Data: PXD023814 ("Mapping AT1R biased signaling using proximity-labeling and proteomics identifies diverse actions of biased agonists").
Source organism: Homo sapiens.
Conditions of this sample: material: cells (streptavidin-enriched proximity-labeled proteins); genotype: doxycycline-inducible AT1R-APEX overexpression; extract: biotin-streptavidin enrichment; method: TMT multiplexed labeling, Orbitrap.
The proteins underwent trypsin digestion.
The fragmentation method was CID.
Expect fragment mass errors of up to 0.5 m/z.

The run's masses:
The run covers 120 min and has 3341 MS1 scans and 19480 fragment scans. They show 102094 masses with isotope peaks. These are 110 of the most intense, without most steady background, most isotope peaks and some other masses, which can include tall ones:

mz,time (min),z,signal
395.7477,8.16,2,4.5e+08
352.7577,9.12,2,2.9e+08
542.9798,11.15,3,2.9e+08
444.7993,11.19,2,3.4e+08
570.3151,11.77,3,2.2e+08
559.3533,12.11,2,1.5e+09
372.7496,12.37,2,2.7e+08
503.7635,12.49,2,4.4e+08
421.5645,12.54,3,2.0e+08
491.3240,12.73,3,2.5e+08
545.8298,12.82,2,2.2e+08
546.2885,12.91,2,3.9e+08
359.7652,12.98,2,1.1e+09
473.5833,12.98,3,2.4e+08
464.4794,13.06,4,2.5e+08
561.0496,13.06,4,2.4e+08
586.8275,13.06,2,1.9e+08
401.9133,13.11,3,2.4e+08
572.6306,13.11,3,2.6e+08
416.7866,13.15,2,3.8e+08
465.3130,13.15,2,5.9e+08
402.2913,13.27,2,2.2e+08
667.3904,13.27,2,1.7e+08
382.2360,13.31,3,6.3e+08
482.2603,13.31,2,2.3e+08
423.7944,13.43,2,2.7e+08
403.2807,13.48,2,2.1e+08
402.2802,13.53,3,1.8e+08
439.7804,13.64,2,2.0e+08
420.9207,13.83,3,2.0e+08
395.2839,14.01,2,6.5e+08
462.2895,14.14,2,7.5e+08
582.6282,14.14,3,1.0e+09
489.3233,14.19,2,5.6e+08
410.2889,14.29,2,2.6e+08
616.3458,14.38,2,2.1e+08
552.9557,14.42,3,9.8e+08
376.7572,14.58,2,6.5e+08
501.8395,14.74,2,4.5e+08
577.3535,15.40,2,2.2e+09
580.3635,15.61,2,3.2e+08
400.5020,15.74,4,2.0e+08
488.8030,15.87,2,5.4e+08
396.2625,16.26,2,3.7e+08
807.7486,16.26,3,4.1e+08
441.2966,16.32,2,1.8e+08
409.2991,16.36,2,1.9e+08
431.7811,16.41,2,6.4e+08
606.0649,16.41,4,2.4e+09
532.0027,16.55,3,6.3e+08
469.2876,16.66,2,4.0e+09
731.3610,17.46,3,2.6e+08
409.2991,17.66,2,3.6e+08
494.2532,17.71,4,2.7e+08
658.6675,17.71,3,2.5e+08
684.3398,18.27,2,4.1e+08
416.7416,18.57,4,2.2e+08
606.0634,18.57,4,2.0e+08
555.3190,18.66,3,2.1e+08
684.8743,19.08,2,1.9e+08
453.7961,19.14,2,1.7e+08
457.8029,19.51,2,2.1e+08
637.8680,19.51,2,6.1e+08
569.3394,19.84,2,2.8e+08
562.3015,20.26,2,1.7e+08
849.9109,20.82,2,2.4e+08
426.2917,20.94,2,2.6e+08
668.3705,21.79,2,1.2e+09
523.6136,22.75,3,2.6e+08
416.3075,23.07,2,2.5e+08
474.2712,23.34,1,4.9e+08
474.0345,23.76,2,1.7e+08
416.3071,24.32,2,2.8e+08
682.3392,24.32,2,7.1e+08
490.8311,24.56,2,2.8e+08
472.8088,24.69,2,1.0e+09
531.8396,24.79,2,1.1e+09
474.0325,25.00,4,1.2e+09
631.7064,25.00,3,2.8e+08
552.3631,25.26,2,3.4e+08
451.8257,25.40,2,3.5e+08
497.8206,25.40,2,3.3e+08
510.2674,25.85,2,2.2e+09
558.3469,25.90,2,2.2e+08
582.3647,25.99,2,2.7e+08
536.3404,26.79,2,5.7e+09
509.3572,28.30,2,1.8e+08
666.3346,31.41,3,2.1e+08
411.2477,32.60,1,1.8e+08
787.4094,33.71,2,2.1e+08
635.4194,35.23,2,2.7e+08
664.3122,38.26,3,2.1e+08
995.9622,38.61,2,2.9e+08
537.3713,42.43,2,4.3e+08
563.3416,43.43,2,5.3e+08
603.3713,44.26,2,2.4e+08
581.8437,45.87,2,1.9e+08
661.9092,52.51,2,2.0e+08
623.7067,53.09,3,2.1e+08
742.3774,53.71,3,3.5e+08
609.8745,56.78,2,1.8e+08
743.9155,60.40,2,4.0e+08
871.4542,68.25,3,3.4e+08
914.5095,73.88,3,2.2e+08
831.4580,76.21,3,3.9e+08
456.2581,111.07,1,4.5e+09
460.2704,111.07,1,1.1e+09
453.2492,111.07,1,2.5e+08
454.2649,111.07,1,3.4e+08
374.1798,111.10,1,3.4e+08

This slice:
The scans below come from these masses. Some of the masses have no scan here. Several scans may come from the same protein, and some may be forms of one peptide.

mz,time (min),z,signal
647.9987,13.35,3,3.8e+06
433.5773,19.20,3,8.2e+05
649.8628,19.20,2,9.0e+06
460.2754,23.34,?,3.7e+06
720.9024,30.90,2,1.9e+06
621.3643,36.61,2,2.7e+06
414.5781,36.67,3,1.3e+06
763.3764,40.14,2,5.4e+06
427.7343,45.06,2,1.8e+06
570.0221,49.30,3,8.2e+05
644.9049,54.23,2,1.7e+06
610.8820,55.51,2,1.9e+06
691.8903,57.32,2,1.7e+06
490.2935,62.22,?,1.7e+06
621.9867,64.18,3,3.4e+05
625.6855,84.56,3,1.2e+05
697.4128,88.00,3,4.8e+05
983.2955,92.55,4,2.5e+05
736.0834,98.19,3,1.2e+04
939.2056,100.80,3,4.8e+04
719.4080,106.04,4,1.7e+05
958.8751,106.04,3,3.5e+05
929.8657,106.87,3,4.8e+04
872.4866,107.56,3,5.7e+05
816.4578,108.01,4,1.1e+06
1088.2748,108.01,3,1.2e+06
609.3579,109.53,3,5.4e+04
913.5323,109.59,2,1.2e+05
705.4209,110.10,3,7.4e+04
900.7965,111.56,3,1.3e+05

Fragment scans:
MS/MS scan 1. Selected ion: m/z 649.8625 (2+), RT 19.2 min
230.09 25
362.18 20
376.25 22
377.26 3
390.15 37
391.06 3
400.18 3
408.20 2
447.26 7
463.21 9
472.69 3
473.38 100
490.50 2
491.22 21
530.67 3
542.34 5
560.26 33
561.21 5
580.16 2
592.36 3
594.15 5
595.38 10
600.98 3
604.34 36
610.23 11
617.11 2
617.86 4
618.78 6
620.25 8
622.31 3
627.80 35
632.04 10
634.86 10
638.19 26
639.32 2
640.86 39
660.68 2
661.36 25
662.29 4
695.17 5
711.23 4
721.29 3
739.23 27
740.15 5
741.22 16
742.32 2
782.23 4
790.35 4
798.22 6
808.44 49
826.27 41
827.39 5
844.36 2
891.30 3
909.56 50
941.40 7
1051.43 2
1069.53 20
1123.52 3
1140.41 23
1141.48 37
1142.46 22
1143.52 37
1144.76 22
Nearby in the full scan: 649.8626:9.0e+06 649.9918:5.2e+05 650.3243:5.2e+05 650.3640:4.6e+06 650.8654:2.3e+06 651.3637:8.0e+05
Peptide: (tmt)-C(cam)TFTSPK(tmt), 0.99
Identified fragments:
- 362.18: a1
- 376.25: y1
- 377.26: y1 isotope
- 390.15: b1
- 391.06: b1 isotope
- 463.21: a2
- 473.38: y2
- 491.22: b2
- 542.34: y3-H2O
- 560.26: y3
- 561.21: y3 isotope
- 610.23: a3
- 620.25: b3-H2O
- 638.19: b3
- 639.32: b3 isotope
- 640.86: prec-H2O 2+
- 661.36: y4
- 662.29: y4 isotope
- 721.29: b4-H2O
- 739.23: b4
- 740.15: b4 isotope
- 790.35: y5-H2O
- 808.44: y5
- 826.27: b5
- 827.39: b5 isotope
- 909.56: y6

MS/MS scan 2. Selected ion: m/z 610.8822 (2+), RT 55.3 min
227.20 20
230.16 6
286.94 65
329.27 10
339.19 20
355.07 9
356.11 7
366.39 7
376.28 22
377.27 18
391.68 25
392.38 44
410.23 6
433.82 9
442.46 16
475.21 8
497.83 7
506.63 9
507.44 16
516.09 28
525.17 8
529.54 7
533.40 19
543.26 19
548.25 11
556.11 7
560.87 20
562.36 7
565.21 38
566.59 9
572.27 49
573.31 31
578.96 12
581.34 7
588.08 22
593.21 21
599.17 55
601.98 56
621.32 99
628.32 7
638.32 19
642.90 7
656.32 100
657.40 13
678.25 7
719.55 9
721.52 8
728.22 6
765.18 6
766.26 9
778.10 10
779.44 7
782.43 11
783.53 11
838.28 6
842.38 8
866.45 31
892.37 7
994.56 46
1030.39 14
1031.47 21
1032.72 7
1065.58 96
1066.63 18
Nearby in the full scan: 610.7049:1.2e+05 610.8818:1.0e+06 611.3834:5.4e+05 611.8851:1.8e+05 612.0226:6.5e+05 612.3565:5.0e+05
Peptide: (tmt)-VLTLPLQAH, 0.99
Identified fragments:
- 329.27: b1
- 355.07: y3
- 525.17: b3-H2O
- 543.26: b3
- 565.21: y5
- 601.98: prec-H2O 2+
- 628.32: a4
- 638.32: b4-H2O
- 656.32: b4
- 657.40: b4 isotope
- 678.25: y6
- 779.44: y7
- 866.45: b6
- 892.37: y8
- 994.56: b7
- 1065.58: b8
- 1066.63: b8 isotope

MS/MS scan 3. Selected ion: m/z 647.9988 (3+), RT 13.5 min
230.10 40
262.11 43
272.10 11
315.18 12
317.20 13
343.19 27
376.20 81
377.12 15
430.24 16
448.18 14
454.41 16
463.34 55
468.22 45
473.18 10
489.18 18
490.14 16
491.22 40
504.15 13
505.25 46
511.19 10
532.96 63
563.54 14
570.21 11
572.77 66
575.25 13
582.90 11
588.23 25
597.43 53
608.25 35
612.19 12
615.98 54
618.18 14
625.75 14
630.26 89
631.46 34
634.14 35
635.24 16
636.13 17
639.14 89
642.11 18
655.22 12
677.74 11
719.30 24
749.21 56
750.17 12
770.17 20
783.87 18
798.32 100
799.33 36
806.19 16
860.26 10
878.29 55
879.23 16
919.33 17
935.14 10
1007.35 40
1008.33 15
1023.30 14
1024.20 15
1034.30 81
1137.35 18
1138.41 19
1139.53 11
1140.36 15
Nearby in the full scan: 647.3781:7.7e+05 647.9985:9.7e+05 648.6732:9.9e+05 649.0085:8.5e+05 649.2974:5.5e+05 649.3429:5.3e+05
Peptide: (tmt)-SPSSPIHEEDEEK(tmt), 0.99
Identified fragments:
- 317.20: b1
- 376.20: y1
- 377.12: y1 isotope
- 468.22: b7 2+
- 473.18: a3
- 504.15: y6 2+
- 505.25: y2
- 532.96: b8 2+
- 570.21: b4-H2O
- 572.77: y7 2+
- 588.23: b4
- 597.43: b9 2+
- 634.14: y3
- 635.24: y3 isotope
- 642.11: prec-H2O 3+
- 655.22: b10 2+
- 677.74: y9 2+
- 719.30: b11 2+
- 749.21: y4
- 750.17: y4 isotope
- 783.87: b12 2+
- 798.32: b6
- 799.33: b6 isotope
- 860.26: y5-H2O
- 878.29: y5
- 879.23: y5 isotope
- 1007.35: y6
- 1008.33: y6 isotope

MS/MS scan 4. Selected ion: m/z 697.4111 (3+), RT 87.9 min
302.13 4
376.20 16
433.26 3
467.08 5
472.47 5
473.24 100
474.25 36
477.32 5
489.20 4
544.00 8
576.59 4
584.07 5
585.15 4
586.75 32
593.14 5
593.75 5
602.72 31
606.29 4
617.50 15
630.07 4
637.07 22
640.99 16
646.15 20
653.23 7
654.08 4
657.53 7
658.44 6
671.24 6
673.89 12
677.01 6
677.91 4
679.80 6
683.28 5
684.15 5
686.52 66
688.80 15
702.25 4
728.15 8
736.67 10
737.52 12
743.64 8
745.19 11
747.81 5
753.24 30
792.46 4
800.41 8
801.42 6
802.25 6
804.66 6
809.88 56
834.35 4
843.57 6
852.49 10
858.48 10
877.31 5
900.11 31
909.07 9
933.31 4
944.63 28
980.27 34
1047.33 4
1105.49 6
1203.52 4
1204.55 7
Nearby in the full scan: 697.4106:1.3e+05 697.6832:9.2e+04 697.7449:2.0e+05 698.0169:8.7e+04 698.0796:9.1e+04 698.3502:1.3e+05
Peptide: (tmt)-VFLLDGTEVSVDLPK(tmt), 0.60
Identified fragments:
- 376.20: y1
- 473.24: y2
- 474.25: y2 isotope
- 544.00: b8-H2O 2+
- 602.72: b9 2+
- 637.07: b10-H2O 2+ or y10 2+
- 646.15: b10 2+
- 683.28: y4-H2O
- 686.52: b11-H2O 2+
- 753.24: b12 2+
- 800.41: y5
- 809.88: b13 2+
- 858.48: b14 2+
- 1203.52: b9

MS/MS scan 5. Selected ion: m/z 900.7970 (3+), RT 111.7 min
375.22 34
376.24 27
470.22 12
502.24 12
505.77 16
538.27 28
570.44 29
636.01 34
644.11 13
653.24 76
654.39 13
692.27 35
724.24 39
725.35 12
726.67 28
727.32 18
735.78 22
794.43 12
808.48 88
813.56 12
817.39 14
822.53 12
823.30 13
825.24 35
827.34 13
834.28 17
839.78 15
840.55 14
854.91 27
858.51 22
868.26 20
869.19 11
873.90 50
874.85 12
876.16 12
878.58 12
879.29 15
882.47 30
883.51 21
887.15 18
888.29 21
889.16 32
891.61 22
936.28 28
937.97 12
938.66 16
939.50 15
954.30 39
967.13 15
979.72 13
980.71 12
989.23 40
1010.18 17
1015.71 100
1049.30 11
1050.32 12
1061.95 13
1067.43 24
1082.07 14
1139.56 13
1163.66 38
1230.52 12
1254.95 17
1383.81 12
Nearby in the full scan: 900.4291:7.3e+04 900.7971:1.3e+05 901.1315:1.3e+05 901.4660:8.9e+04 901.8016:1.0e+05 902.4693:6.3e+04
Peptide: (tmt)-SNAPQIVAEMLSYLETADYSIR, 0.99
Identified fragments:
- 375.22: y3
- 502.24: b3
- 538.27: y4
- 653.24: y5
- 654.39: y5 isotope
- 692.27: b11 2+
- 724.24: y6
- 725.35: y6 isotope
- 727.32: b5
- 735.78: b12 2+
- 808.48: b13-H2O 2+
- 817.39: b13 2+
- 823.30: b6-NH3
- 825.24: y7
- 873.90: b14 2+
- 936.28: y8-H2O
- 938.66: b15 2+
- 954.30: y8
- 989.23: b16 2+
- 1015.71: b17-H2O 2+
- 1050.32: y9-NH3
- 1067.43: y9
- 1082.07: b18 2+
- 1139.56: b9
- 1163.66: b19 2+
- 1230.52: y10
- 1383.81: b11

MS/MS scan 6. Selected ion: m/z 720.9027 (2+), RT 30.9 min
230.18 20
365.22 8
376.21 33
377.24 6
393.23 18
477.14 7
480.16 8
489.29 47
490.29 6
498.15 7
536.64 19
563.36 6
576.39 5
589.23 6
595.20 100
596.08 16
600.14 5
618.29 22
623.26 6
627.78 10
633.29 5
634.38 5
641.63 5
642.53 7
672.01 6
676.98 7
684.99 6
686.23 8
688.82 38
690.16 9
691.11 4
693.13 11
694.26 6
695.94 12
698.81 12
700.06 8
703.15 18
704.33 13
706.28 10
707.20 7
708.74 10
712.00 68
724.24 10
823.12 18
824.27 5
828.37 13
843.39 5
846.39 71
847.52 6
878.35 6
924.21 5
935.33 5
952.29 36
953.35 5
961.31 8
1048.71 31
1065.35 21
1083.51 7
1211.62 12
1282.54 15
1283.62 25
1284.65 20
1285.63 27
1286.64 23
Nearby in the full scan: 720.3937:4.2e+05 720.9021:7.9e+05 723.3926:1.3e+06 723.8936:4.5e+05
Peptide: (tmt)-YSDEVELK(tmt), 0.99
Identified fragments:
- 365.22: a1
- 376.21: y1
- 377.24: y1 isotope
- 393.23: b1
- 480.16: b2
- 489.29: y2
- 490.29: y2 isotope
- 595.20: b3
- 596.08: b3 isotope
- 618.29: y3
- 706.28: b4-H2O
- 712.00: prec-H2O 2+
- 724.24: b4
- 828.37: y5-H2O
- 846.39: y5
- 847.52: y5 isotope
- 935.33: b6-NH3
- 952.29: b6
- 953.35: b6 isotope
- 961.31: y6
- 1048.71: y7
- 1065.35: b7

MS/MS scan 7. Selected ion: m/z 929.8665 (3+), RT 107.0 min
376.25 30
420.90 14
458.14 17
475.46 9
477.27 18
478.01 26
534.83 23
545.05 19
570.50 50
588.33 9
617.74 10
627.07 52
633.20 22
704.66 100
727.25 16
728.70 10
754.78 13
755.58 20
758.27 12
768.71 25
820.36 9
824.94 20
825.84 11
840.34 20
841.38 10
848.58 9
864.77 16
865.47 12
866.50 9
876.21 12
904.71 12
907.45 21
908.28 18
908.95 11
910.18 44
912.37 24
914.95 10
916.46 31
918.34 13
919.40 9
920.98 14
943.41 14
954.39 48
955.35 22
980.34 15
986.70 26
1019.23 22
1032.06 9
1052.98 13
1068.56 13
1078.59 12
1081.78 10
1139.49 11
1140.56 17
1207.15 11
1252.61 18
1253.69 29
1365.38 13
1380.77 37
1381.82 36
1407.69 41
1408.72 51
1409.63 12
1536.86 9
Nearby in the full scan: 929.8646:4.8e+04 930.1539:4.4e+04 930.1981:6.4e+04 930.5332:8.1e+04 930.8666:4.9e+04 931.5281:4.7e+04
Peptide: (tmt)-LAVVDLIDAIQPGC(cam)INYDLVK(tmt), 0.99
Identified fragments:
- 376.25: y1
- 570.50: b9 2+ or y3-H2O
- 588.33: y3
- 627.07: b10 2+
- 704.66: y10 2+
- 824.94: y12 2+
- 866.50: y5
- 904.71: b15 2+
- 908.95: y14-H2O 2+
- 1068.56: b8
- 1139.49: b9
- 1207.15: b20 2+
- 1252.61: b10
- 1253.69: y8
- 1380.77: b11
- 1381.82: b11 isotope
- 1407.69: y10

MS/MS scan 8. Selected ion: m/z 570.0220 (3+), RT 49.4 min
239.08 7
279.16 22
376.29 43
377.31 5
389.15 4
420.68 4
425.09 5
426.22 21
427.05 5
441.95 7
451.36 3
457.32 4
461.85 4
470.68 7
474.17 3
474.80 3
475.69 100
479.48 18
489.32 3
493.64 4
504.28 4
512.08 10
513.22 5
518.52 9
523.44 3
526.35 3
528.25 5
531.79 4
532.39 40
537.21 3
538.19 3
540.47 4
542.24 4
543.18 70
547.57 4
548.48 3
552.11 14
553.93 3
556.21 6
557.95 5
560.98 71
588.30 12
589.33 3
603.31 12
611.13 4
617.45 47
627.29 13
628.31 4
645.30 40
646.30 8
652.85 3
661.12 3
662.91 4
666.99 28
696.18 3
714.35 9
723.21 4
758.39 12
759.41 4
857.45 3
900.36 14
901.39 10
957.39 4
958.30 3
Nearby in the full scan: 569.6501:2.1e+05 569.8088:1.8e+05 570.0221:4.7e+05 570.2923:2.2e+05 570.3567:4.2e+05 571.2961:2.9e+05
Peptide: (tmt)-EHNLQVLGLVK(tmt), 0.99
Identified fragments:
- 376.29: y1
- 377.31: y1 isotope
- 426.22: b5 2+
- 475.69: b6 2+
- 532.39: b7 2+
- 552.11: b8-H2O 2+ or b8-NH3 2+
- 560.98: b8 2+
- 588.30: y3
- 589.33: y3 isotope
- 617.45: b9 2+
- 627.29: y4-H2O
- 645.30: y4
- 646.30: y4 isotope
- 666.99: b10 2+
- 723.21: b4
- 758.39: y5
- 759.41: y5 isotope
- 857.45: y6

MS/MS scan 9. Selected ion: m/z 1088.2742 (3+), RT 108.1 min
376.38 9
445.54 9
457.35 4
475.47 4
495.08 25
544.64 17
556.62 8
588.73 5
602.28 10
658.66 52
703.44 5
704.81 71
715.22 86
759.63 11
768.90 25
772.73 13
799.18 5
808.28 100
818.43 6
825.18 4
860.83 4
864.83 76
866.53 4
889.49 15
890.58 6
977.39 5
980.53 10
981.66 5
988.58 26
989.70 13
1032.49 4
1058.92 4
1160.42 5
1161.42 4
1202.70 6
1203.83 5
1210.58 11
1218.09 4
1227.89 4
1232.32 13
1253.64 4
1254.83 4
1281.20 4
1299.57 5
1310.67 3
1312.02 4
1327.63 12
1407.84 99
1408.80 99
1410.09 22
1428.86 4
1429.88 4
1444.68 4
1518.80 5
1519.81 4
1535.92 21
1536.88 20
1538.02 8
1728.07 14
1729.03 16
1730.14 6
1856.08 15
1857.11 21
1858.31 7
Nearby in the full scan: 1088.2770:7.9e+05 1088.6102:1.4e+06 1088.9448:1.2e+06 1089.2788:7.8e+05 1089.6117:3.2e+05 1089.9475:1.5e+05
Relative to scan 7, the neutral mass is about 475.22 Da heavier. Shared peaks include scan 7's y1, y5, y8, y10, y10 2+ and y12 2+. Moved by the same mass, divided by the ion's charge: that scan's b10 to 1728.07 (b15 here), b10 2+ to 864.83 (b15 2+ here), b11 to 1856.08 (b16 here).
Peptide: (tmt)-TISSSLAVVDLIDAIQPGC(cam)INYDLVK(tmt), 0.99
Identified fragments:
- 376.38: y1
- 445.54: b7 2+
- 457.35: y2-H2O
- 475.47: y2
- 495.08: b8 2+
- 658.66: b11 2+
- 703.44: y4
- 704.81: y10 2+
- 715.22: b12 2+
- 768.90: y11 2+
- 772.73: b13 2+
- 799.18: b14-H2O 2+
- 808.28: b14 2+
- 818.43: b6
- 825.18: y12 2+
- 864.83: b15 2+
- 866.53: y5
- 889.49: b7
- 890.58: b7 isotope
- 977.39: b17 2+
- 980.53: y6
- 981.66: y6 isotope
- 988.58: b8
- 989.70: b8 isotope
- 1202.70: b10
- 1203.83: b10 isotope
- 1253.64: y8
- 1310.67: y9
- 1407.84: y10
- 1408.80: y10 isotope
- 1410.09: y24 2+
- 1428.86: b12
- 1429.88: b12 isotope
- 1518.80: y11-NH3
- 1519.81: y11-NH3 isotope
- 1535.92: y11
- 1536.88: y11 isotope
- 1728.07: b15
- 1729.03: b15 isotope
- 1856.08: b16
- 1857.11: b16 isotope

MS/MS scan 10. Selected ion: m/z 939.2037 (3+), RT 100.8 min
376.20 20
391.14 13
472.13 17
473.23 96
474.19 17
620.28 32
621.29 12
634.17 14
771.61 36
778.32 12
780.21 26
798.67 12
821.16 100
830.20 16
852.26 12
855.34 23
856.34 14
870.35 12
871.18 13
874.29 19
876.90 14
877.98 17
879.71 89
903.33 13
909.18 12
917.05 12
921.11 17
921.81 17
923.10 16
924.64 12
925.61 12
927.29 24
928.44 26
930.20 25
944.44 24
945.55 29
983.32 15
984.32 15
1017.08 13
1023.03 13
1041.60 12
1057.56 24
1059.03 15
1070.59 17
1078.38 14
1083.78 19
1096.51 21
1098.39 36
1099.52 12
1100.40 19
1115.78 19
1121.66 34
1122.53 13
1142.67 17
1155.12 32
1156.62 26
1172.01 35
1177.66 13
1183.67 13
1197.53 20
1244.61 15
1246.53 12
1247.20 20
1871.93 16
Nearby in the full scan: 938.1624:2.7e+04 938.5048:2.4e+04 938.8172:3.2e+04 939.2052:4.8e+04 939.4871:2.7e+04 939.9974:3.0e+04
Peptide: (tmt)-QLASLLEGTSDQSVVIPNLFPK(tmt) picked at isotope +1, 0.55; else (tmt)-QLASLLEGTSDQ(deam)SVVIPNLFPK(tmt), 0.15; else (tmt)-QLASLLEGTSDQSVVIPN(deam)LFPK(tmt), 0.15
Identified fragments, taking the likeliest candidate:
- 376.20: y1
- 473.23: y2
- 474.19: y2 isotope
- 620.28: y3
- 621.29: y3 isotope
- 771.61: b13-H2O 2+
- 780.21: b13 2+
- 821.16: b14-H2O 2+
- 855.34: b6
- 856.34: b6 isotope
- 870.35: b15-H2O 2+
- 879.71: b15 2+
- 944.44: y6
- 1041.60: b8 or b18 2+
- 1057.56: y7
- 1098.39: b19 2+
- 1142.67: b9
- 1156.62: y8
- 1172.01: b20 2+

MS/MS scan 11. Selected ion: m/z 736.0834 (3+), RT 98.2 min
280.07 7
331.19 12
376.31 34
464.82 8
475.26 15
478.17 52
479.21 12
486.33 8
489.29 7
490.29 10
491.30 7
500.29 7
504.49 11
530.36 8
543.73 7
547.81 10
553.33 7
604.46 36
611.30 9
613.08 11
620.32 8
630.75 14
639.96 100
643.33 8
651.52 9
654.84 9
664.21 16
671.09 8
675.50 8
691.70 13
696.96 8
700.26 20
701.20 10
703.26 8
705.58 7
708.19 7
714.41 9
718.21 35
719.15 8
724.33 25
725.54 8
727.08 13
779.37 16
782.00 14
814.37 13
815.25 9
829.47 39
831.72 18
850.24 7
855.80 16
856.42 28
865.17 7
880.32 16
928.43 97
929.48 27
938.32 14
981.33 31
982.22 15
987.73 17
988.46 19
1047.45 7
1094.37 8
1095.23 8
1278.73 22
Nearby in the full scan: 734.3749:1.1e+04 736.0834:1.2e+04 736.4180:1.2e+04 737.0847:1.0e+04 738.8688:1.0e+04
Peptide: (tmt)-PLLFEVPSITTDSVFVGR, 0.99
Identified fragments:
- 331.19: y3
- 464.82: b6 2+
- 478.17: y4
- 479.21: y4 isotope
- 547.81: y10 2+
- 553.33: b3
- 604.46: b9-H2O 2+
- 630.75: y12-H2O 2+
- 639.96: y12 2+
- 654.84: b10-H2O 2+
- 664.21: y6
- 700.26: b4
- 701.20: b4 isotope
- 705.58: b11-H2O 2+
- 714.41: b11 2+
- 779.37: y7
- 829.47: b5
- 865.17: b14 2+
- 880.32: y8
- 928.43: b6
- 929.48: b6 isotope
- 938.32: b15 2+
- 981.33: y9
- 982.22: y9 isotope
- 988.46: b16 2+
- 1094.37: y10
- 1278.73: y12

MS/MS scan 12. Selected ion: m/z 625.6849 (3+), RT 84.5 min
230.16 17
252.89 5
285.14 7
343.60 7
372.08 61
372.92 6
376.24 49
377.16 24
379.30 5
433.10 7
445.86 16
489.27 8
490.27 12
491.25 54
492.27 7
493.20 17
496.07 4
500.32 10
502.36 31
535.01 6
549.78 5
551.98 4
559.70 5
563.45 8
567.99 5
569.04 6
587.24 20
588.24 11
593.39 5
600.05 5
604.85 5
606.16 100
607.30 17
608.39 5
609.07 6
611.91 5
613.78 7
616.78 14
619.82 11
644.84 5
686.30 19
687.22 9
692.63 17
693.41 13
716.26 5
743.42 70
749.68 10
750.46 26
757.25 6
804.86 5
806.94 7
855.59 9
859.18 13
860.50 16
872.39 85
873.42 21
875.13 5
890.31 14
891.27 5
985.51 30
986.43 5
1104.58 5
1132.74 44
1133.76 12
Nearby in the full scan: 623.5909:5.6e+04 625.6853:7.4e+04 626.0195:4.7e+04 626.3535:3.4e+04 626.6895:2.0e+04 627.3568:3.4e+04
Peptide: (tmt)-FPLVADLFHDDK(tmt), 0.99
Identified fragments:
- 372.08: y4 2+
- 376.24: y1
- 445.86: y5 2+
- 491.25: y2
- 492.27: y2 isotope
- 493.20: b7 2+ or y6-H2O 2+
- 500.32: y11 3+
- 502.36: y6 2+
- 559.70: y7 2+
- 587.24: b3
- 588.24: b3 isotope
- 606.16: y3
- 607.30: y3 isotope
- 619.82: prec-H2O 3+
- 644.84: y9 2+
- 686.30: b4
- 687.22: b4 isotope
- 743.42: y4
- 757.25: b5
- 872.39: b6
- 873.42: b6 isotope
- 890.31: y5
- 891.27: y5 isotope
- 985.51: b7
- 986.43: b7 isotope
- 1132.74: b8
- 1133.76: b8 isotope

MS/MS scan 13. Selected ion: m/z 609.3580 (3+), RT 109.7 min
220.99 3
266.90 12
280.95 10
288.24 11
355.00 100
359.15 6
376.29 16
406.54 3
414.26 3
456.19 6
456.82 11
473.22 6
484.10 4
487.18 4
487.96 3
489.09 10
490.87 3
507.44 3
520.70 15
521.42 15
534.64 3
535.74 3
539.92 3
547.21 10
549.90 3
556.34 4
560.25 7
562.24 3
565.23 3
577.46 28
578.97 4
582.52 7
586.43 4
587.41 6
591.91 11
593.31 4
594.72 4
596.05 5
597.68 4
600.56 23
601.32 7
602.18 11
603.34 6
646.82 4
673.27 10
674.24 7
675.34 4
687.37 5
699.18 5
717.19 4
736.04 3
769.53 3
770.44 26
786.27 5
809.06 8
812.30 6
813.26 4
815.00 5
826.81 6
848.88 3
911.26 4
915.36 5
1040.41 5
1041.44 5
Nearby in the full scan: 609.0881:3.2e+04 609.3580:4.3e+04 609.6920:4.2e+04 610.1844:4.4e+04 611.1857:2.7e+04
Peptide: (tmt)-NLLELVELADQALR, 0.90
Identified fragments:
- 288.24: y2
- 359.15: y3
- 487.18: y4
- 520.70: b7 2+
- 577.46: b8 2+
- 602.18: y5
- 673.27: y6
- 699.18: b4
- 786.27: y7
- 812.30: b5
- 915.36: y8
- 1040.41: b7

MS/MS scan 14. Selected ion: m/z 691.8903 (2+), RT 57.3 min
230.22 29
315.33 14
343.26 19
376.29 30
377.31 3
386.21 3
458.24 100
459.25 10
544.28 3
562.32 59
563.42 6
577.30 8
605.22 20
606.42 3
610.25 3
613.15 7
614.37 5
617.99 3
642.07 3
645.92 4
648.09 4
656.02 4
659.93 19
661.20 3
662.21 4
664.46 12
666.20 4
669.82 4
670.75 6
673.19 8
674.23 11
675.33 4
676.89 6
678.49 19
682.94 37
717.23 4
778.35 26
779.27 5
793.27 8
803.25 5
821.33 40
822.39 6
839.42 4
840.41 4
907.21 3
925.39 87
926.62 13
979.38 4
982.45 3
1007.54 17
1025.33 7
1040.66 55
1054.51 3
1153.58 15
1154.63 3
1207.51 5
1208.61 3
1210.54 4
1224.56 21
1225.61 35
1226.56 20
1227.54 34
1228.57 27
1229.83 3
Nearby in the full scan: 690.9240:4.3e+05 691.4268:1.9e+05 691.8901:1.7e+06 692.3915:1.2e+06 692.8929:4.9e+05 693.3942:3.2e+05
Peptide: (tmt)-IDFSEWK(tmt), 0.95
Identified fragments:
- 315.33: a1
- 343.26: b1
- 376.29: y1
- 377.31: y1 isotope
- 458.24: b2
- 459.25: b2 isotope
- 544.28: y2-H2O
- 562.32: y2
- 563.42: y2 isotope
- 577.30: a3
- 605.22: b3
- 606.42: b3 isotope
- 674.23: b4-H2O or y3-NH3
- 682.94: prec-H2O 2+
- 778.35: y4
- 779.27: y4 isotope
- 803.25: b5-H2O
- 821.33: b5
- 822.39: b5 isotope
- 925.39: y5
- 1007.54: b6
- 1040.66: y6

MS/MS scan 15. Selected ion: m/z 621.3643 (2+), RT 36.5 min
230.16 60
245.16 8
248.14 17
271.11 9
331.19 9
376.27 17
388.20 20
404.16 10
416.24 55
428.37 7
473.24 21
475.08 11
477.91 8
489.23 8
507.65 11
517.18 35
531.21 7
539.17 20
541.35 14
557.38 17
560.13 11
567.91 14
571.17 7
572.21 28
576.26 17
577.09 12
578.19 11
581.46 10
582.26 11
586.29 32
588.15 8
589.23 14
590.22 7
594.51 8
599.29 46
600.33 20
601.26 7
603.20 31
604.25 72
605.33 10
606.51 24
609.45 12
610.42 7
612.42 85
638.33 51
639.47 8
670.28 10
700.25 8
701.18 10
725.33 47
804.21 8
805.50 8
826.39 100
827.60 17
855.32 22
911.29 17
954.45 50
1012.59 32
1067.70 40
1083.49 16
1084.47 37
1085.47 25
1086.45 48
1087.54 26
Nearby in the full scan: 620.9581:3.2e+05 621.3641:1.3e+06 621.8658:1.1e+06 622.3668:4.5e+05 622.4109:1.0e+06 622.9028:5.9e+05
Peptide: (tmt)-WTSPPGVIR, 0.99
Identified fragments:
- 271.11: y2-NH3 or y5 2+
- 388.20: a1
- 416.24: b1
- 489.23: a2
- 517.18: b2
- 541.35: y5
- 576.26: a3
- 586.29: b3-H2O
- 604.25: b3
- 605.33: b3 isotope
- 612.42: prec-H2O 2+
- 638.33: y6
- 639.47: y6 isotope
- 701.18: b4
- 725.33: y7
- 826.39: y8
- 855.32: b6
- 954.45: b7

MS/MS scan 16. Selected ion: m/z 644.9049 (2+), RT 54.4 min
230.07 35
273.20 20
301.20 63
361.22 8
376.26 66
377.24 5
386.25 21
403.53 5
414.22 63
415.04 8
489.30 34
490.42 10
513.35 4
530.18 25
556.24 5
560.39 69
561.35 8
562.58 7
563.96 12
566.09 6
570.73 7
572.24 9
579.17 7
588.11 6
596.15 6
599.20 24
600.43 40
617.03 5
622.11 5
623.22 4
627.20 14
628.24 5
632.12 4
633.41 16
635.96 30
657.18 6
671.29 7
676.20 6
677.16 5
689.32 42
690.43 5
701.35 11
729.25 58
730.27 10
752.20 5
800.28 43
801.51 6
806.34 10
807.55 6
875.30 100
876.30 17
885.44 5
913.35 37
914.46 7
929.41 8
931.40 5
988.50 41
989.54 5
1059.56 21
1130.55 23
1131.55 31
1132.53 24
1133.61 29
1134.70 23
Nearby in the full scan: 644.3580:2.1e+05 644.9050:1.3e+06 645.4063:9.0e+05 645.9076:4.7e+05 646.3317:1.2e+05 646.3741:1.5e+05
Peptide: (tmt)-AIWEAIK(tmt), 0.99
Identified fragments:
- 273.20: a1
- 301.20: b1
- 376.26: y1
- 377.24: y1 isotope
- 386.25: a2
- 414.22: b2
- 415.04: b2 isotope
- 489.30: y2
- 490.42: y2 isotope
- 560.39: y3
- 561.35: y3 isotope
- 572.24: a3
- 600.43: b3
- 635.96: prec-H2O 2+
- 671.29: y4-H2O
- 689.32: y4
- 690.43: y4 isotope
- 701.35: a4
- 729.25: b4
- 730.27: b4 isotope
- 800.28: b5
- 875.30: y5
- 876.30: y5 isotope
- 885.44: a6
- 913.35: b6
- 914.46: b6 isotope
- 988.50: y6
- 989.54: y6 isotope

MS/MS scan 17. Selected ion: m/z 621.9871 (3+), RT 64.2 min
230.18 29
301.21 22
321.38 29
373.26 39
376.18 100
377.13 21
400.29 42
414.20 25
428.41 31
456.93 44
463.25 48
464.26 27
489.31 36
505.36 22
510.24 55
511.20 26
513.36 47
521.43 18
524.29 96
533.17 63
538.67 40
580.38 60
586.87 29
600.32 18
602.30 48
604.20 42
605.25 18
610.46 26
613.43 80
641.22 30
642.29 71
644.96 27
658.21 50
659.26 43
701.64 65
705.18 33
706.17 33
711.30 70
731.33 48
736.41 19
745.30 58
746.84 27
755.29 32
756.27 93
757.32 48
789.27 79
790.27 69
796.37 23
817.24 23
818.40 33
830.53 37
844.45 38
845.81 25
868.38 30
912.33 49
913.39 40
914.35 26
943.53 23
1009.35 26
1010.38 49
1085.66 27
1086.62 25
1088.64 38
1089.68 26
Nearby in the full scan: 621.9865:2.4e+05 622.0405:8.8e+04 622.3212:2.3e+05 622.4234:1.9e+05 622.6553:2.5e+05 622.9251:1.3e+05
Peptide: (tmt)-WLEMYGVDMHVVR, 0.99
Identified fragments:
- 373.26: y3
- 428.41: y7 2+
- 456.93: y8 2+
- 505.36: b6 2+
- 510.24: y4
- 538.67: y9 2+
- 604.20: y10 2+
- 641.22: y5
- 658.21: b3
- 746.84: b10 2+
- 756.27: y6
- 757.32: y6 isotope
- 789.27: b4
- 796.37: b11 2+
- 845.81: b12 2+
- 912.33: y8
- 1009.35: b6

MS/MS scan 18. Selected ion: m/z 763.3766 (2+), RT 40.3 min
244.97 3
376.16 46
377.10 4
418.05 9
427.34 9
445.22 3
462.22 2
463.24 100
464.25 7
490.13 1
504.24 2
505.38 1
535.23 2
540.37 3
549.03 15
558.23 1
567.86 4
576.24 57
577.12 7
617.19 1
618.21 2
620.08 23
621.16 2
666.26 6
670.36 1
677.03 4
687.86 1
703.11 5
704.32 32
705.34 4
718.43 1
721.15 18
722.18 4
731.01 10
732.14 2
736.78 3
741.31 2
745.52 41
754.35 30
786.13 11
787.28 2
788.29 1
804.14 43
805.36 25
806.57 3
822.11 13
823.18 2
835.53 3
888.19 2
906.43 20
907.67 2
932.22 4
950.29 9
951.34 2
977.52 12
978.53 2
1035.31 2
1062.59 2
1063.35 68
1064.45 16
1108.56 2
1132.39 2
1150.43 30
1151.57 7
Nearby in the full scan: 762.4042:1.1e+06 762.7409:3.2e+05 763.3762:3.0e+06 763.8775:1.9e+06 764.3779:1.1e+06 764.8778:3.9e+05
Peptide: (ac)-MDEMATTQISK(tmt), 0.99
Identified fragments:
- 376.16: y1
- 377.10: y1 isotope
- 418.05: b3
- 445.22: y2-H2O
- 463.24: y2
- 464.25: y2 isotope
- 549.03: b4
- 576.24: y3
- 577.12: y3 isotope
- 620.08: b5
- 621.16: b5 isotope
- 677.03: y10 2+
- 703.11: b6-H2O
- 704.32: y4
- 705.34: y4 isotope
- 721.15: b6
- 722.18: b6 isotope
- 754.35: prec-H2O 2+
- 804.14: b7-H2O
- 805.36: y5
- 822.11: b7
- 823.18: b7 isotope
- 906.43: y6
- 932.22: b8-H2O
- 950.29: b8
- 951.34: b8 isotope
- 977.52: y7
- 978.53: y7 isotope
- 1063.35: b9
- 1064.45: b9 isotope
- 1132.39: b10-H2O
- 1150.43: b10
- 1151.57: b10 isotope

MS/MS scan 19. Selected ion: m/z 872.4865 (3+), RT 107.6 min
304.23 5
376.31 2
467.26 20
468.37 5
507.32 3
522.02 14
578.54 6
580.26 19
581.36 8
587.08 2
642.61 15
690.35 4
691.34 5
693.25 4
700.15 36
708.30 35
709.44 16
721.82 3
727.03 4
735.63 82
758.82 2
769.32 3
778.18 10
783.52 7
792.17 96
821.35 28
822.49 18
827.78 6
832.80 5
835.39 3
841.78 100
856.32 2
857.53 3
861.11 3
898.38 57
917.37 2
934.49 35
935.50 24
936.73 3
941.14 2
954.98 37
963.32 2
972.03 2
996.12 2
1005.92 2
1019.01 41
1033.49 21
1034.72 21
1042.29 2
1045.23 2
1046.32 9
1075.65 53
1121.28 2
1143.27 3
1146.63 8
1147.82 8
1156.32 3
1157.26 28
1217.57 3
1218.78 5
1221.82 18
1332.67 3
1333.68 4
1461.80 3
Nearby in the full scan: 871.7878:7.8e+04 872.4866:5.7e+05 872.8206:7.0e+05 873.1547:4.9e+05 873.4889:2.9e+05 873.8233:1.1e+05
Peptide: (tmt)-VNHLYADLQDALVILQLYER, 0.99
Identified fragments:
- 304.23: y2
- 467.26: y3
- 468.37: y3 isotope
- 522.02: b7 2+
- 580.26: y4 or b3
- 642.61: b9 2+
- 690.35: y5-H2O
- 693.25: b4
- 700.15: b10 2+
- 708.30: y5
- 709.44: y5 isotope
- 721.82: y12-H2O 2+
- 735.63: b11 2+
- 792.17: b12 2+
- 821.35: y6
- 822.49: y6 isotope
- 841.78: b13 2+
- 856.32: b5
- 898.38: b14 2+
- 917.37: y7-NH3
- 934.49: y7
- 935.50: y7 isotope
- 954.98: b15 2+
- 1019.01: y17 2+ or b16 2+
- 1033.49: y8
- 1146.63: y9
- 1217.57: y10
- 1332.67: y11

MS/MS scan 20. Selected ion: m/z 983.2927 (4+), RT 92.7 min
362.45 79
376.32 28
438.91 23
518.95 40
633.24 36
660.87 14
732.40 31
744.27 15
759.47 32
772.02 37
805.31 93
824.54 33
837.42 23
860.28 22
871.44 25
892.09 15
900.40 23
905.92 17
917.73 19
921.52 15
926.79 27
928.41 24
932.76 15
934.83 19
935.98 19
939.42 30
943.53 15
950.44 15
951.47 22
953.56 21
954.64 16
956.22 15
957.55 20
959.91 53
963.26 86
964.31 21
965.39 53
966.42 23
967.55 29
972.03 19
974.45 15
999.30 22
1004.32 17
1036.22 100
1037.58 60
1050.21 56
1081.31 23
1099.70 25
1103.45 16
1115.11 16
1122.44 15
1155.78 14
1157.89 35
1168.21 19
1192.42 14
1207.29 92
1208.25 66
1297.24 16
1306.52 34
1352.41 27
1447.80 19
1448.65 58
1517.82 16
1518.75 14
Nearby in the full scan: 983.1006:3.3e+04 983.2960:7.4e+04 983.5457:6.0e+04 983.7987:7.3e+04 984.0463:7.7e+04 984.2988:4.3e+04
Peptide: (tmt)-VRPLLTFLPLNAQENHGLAVPTPSVPDDFADK(tmt), 0.90
Identified fragments:
- 376.32: y1
- 518.95: y7 2+
- 759.47: y12 2+
- 805.31: b20 3+
- 824.54: y5
- 871.44: b22 3+
- 921.52: y6-H2O or y24 3+
- 932.76: b24 3+
- 939.42: y6
- 1036.22: y7 or b27 3+
- 1037.58: b16 2+
- 1122.44: b18 2+
- 1157.89: b19 2+
- 1207.29: b20 2+
- 1297.24: b22-H2O 2+
- 1306.52: b22 2+
- 1447.80: b25 2+
- 1517.82: y12
- 1518.75: y12 isotope

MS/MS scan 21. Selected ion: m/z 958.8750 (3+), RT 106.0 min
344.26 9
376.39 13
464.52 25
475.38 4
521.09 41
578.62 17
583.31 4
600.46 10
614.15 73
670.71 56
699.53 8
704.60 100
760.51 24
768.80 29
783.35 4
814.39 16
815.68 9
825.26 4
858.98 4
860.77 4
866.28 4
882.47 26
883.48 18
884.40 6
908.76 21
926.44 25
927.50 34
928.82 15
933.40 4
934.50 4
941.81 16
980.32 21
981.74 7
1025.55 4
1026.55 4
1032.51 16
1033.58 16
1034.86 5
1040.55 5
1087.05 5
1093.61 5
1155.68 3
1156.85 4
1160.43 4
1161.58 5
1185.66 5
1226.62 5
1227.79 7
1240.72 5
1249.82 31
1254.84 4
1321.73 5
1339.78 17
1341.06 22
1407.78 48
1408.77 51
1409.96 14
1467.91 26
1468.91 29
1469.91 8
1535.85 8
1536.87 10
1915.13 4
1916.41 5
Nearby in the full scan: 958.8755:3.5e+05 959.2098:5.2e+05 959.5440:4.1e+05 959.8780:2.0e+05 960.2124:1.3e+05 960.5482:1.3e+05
Against scan 7, this peptide measures about 87.03 Da heavier. Recurring here: scan 7's y1, y5, y10, y10 2+ and y12 2+. Shifted by that mass, divided by the ion's charge: that scan's b8 to 1155.68 (b9 here), b9 to 1226.62 (b10 here), b10 to 1339.78 (b11 here), b10 2+ to 670.71 (b11 2+ here), b11 to 1467.91 (b12 here).
Peptide: (tmt)-SLAVVDLIDAIQPGC(cam)INYDLVK(tmt), 0.99
Identified fragments:
- 376.39: y1
- 475.38: y2
- 521.09: b8 2+
- 578.62: b9 2+
- 600.46: b4
- 614.15: b10 2+
- 670.71: b11 2+
- 699.53: b5
- 704.60: y10 2+
- 768.80: y11 2+
- 814.39: b6
- 825.26: y12 2+
- 860.77: y13 2+
- 866.28: y5
- 882.47: b15-H2O 2+
- 927.50: b7
- 980.32: y6
- 1040.55: b8
- 1093.61: y7
- 1155.68: b9
- 1226.62: b10
- 1249.82: b21 2+
- 1321.73: b11-H2O
- 1339.78: b11
- 1407.78: y10
- 1408.77: y10 isotope
- 1467.91: b12
- 1468.91: b12 isotope
- 1535.85: y11

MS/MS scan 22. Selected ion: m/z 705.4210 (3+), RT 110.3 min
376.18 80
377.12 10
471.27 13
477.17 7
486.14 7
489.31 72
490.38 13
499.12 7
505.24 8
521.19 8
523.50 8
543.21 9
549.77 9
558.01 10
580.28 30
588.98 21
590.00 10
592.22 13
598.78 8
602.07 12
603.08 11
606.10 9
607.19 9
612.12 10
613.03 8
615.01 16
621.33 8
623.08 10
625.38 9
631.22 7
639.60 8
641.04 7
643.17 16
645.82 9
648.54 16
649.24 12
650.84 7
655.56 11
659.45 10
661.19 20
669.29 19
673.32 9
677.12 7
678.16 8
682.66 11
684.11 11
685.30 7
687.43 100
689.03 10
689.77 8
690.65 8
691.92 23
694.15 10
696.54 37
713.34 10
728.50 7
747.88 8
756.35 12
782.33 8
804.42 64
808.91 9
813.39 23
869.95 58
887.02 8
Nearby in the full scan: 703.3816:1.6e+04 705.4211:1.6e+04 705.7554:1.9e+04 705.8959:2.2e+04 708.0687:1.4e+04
Peptide: (tmt)-QEDVAVAAAVLESLLK(tmt), 0.90
Identified fragments:
- 376.18: y1
- 377.12: y1 isotope
- 489.31: y2
- 490.38: y2 isotope
- 592.22: b10 2+
- 602.07: b3
- 713.34: b12 2+
- 804.42: b14-H2O 2+
- 813.39: b14 2+
- 869.95: b15 2+

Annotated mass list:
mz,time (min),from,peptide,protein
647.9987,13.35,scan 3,(tmt)-SPSSPIHEEDEEK(tmt),MGRN1
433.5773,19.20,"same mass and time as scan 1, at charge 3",(tmt)-C(cam)TFTSPK(tmt),WLS
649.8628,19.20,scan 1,(tmt)-C(cam)TFTSPK(tmt),WLS
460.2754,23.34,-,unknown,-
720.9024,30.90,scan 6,(tmt)-YSDEVELK(tmt),NEO1
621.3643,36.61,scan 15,(tmt)-WTSPPGVIR,OCLN
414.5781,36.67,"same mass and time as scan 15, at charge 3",(tmt)-WTSPPGVIR,OCLN
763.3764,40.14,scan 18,(ac)-MDEMATTQISK(tmt),PLS3
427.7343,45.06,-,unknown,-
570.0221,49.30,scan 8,(tmt)-EHNLQVLGLVK(tmt),NEO1
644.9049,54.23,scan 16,(tmt)-AIWEAIK(tmt),EPRS1
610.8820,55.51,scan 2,(tmt)-VLTLPLQAH,ADIPOR1
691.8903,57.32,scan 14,(tmt)-IDFSEWK(tmt),MGRN1
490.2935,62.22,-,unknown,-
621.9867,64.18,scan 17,(tmt)-WLEMYGVDMHVVR,EPB41L4B
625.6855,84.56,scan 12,(tmt)-FPLVADLFHDDK(tmt),MYO5B
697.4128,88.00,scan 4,(tmt)-VFLLDGTEVSVDLPK(tmt) (uncertain),"EPB41L4B, if the peptide is right"
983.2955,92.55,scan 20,(tmt)-VRPLLTFLPLNAQENHGLAVPTPSVPDDFADK(tmt),C6orf132
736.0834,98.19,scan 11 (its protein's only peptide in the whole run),(tmt)-PLLFEVPSITTDSVFVGR,TANC1 (rests on one peptide)
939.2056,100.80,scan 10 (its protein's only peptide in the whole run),(tmt)-QLASLLEGTSDQSVVIPNLFPK(tmt) picked at isotope +1 (uncertain),PIEZO1 (rests on one peptide)
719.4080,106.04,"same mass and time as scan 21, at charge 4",(tmt)-SLAVVDLIDAIQPGC(cam)INYDLVK(tmt),PLS3
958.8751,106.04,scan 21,(tmt)-SLAVVDLIDAIQPGC(cam)INYDLVK(tmt),PLS3
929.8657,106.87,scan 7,(tmt)-LAVVDLIDAIQPGC(cam)INYDLVK(tmt),PLS3
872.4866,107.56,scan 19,(tmt)-VNHLYADLQDALVILQLYER,PLS3
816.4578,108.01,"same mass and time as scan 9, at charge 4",(tmt)-TISSSLAVVDLIDAIQPGC(cam)INYDLVK(tmt),PLS3
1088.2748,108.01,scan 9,(tmt)-TISSSLAVVDLIDAIQPGC(cam)INYDLVK(tmt),PLS3
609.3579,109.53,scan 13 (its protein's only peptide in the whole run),(tmt)-NLLELVELADQALR,RTTN (rests on one peptide)
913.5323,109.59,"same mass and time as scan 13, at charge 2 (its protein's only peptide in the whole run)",(tmt)-NLLELVELADQALR,RTTN (rests on one peptide)
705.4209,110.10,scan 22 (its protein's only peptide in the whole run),(tmt)-QEDVAVAAAVLESLLK(tmt),RFT1 (rests on one peptide)
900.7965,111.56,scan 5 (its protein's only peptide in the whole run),(tmt)-SNAPQIVAEMLSYLETADYSIR,AP2A2 (rests on one peptide)

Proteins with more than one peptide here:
- Scans 3 and 14: 2 peptides of E3 ubiquitin-protein ligase MGRN1 (MGRN1, O60291). These scans cover residues 178-184 and 457-469 of its 552 residues.
- Scans 6 and 8: 2 peptides of Neogenin (NEO1, Q92859). These scans cover residues 231-238 and 392-402 of its 1461 residues.
- Scans 7, 9, 18, 19 and 21: 5 peptides of Plastin-3 (PLS3, P13797). These scans cover residues 1-11, 416-435 and 548-573 of its 630 residues.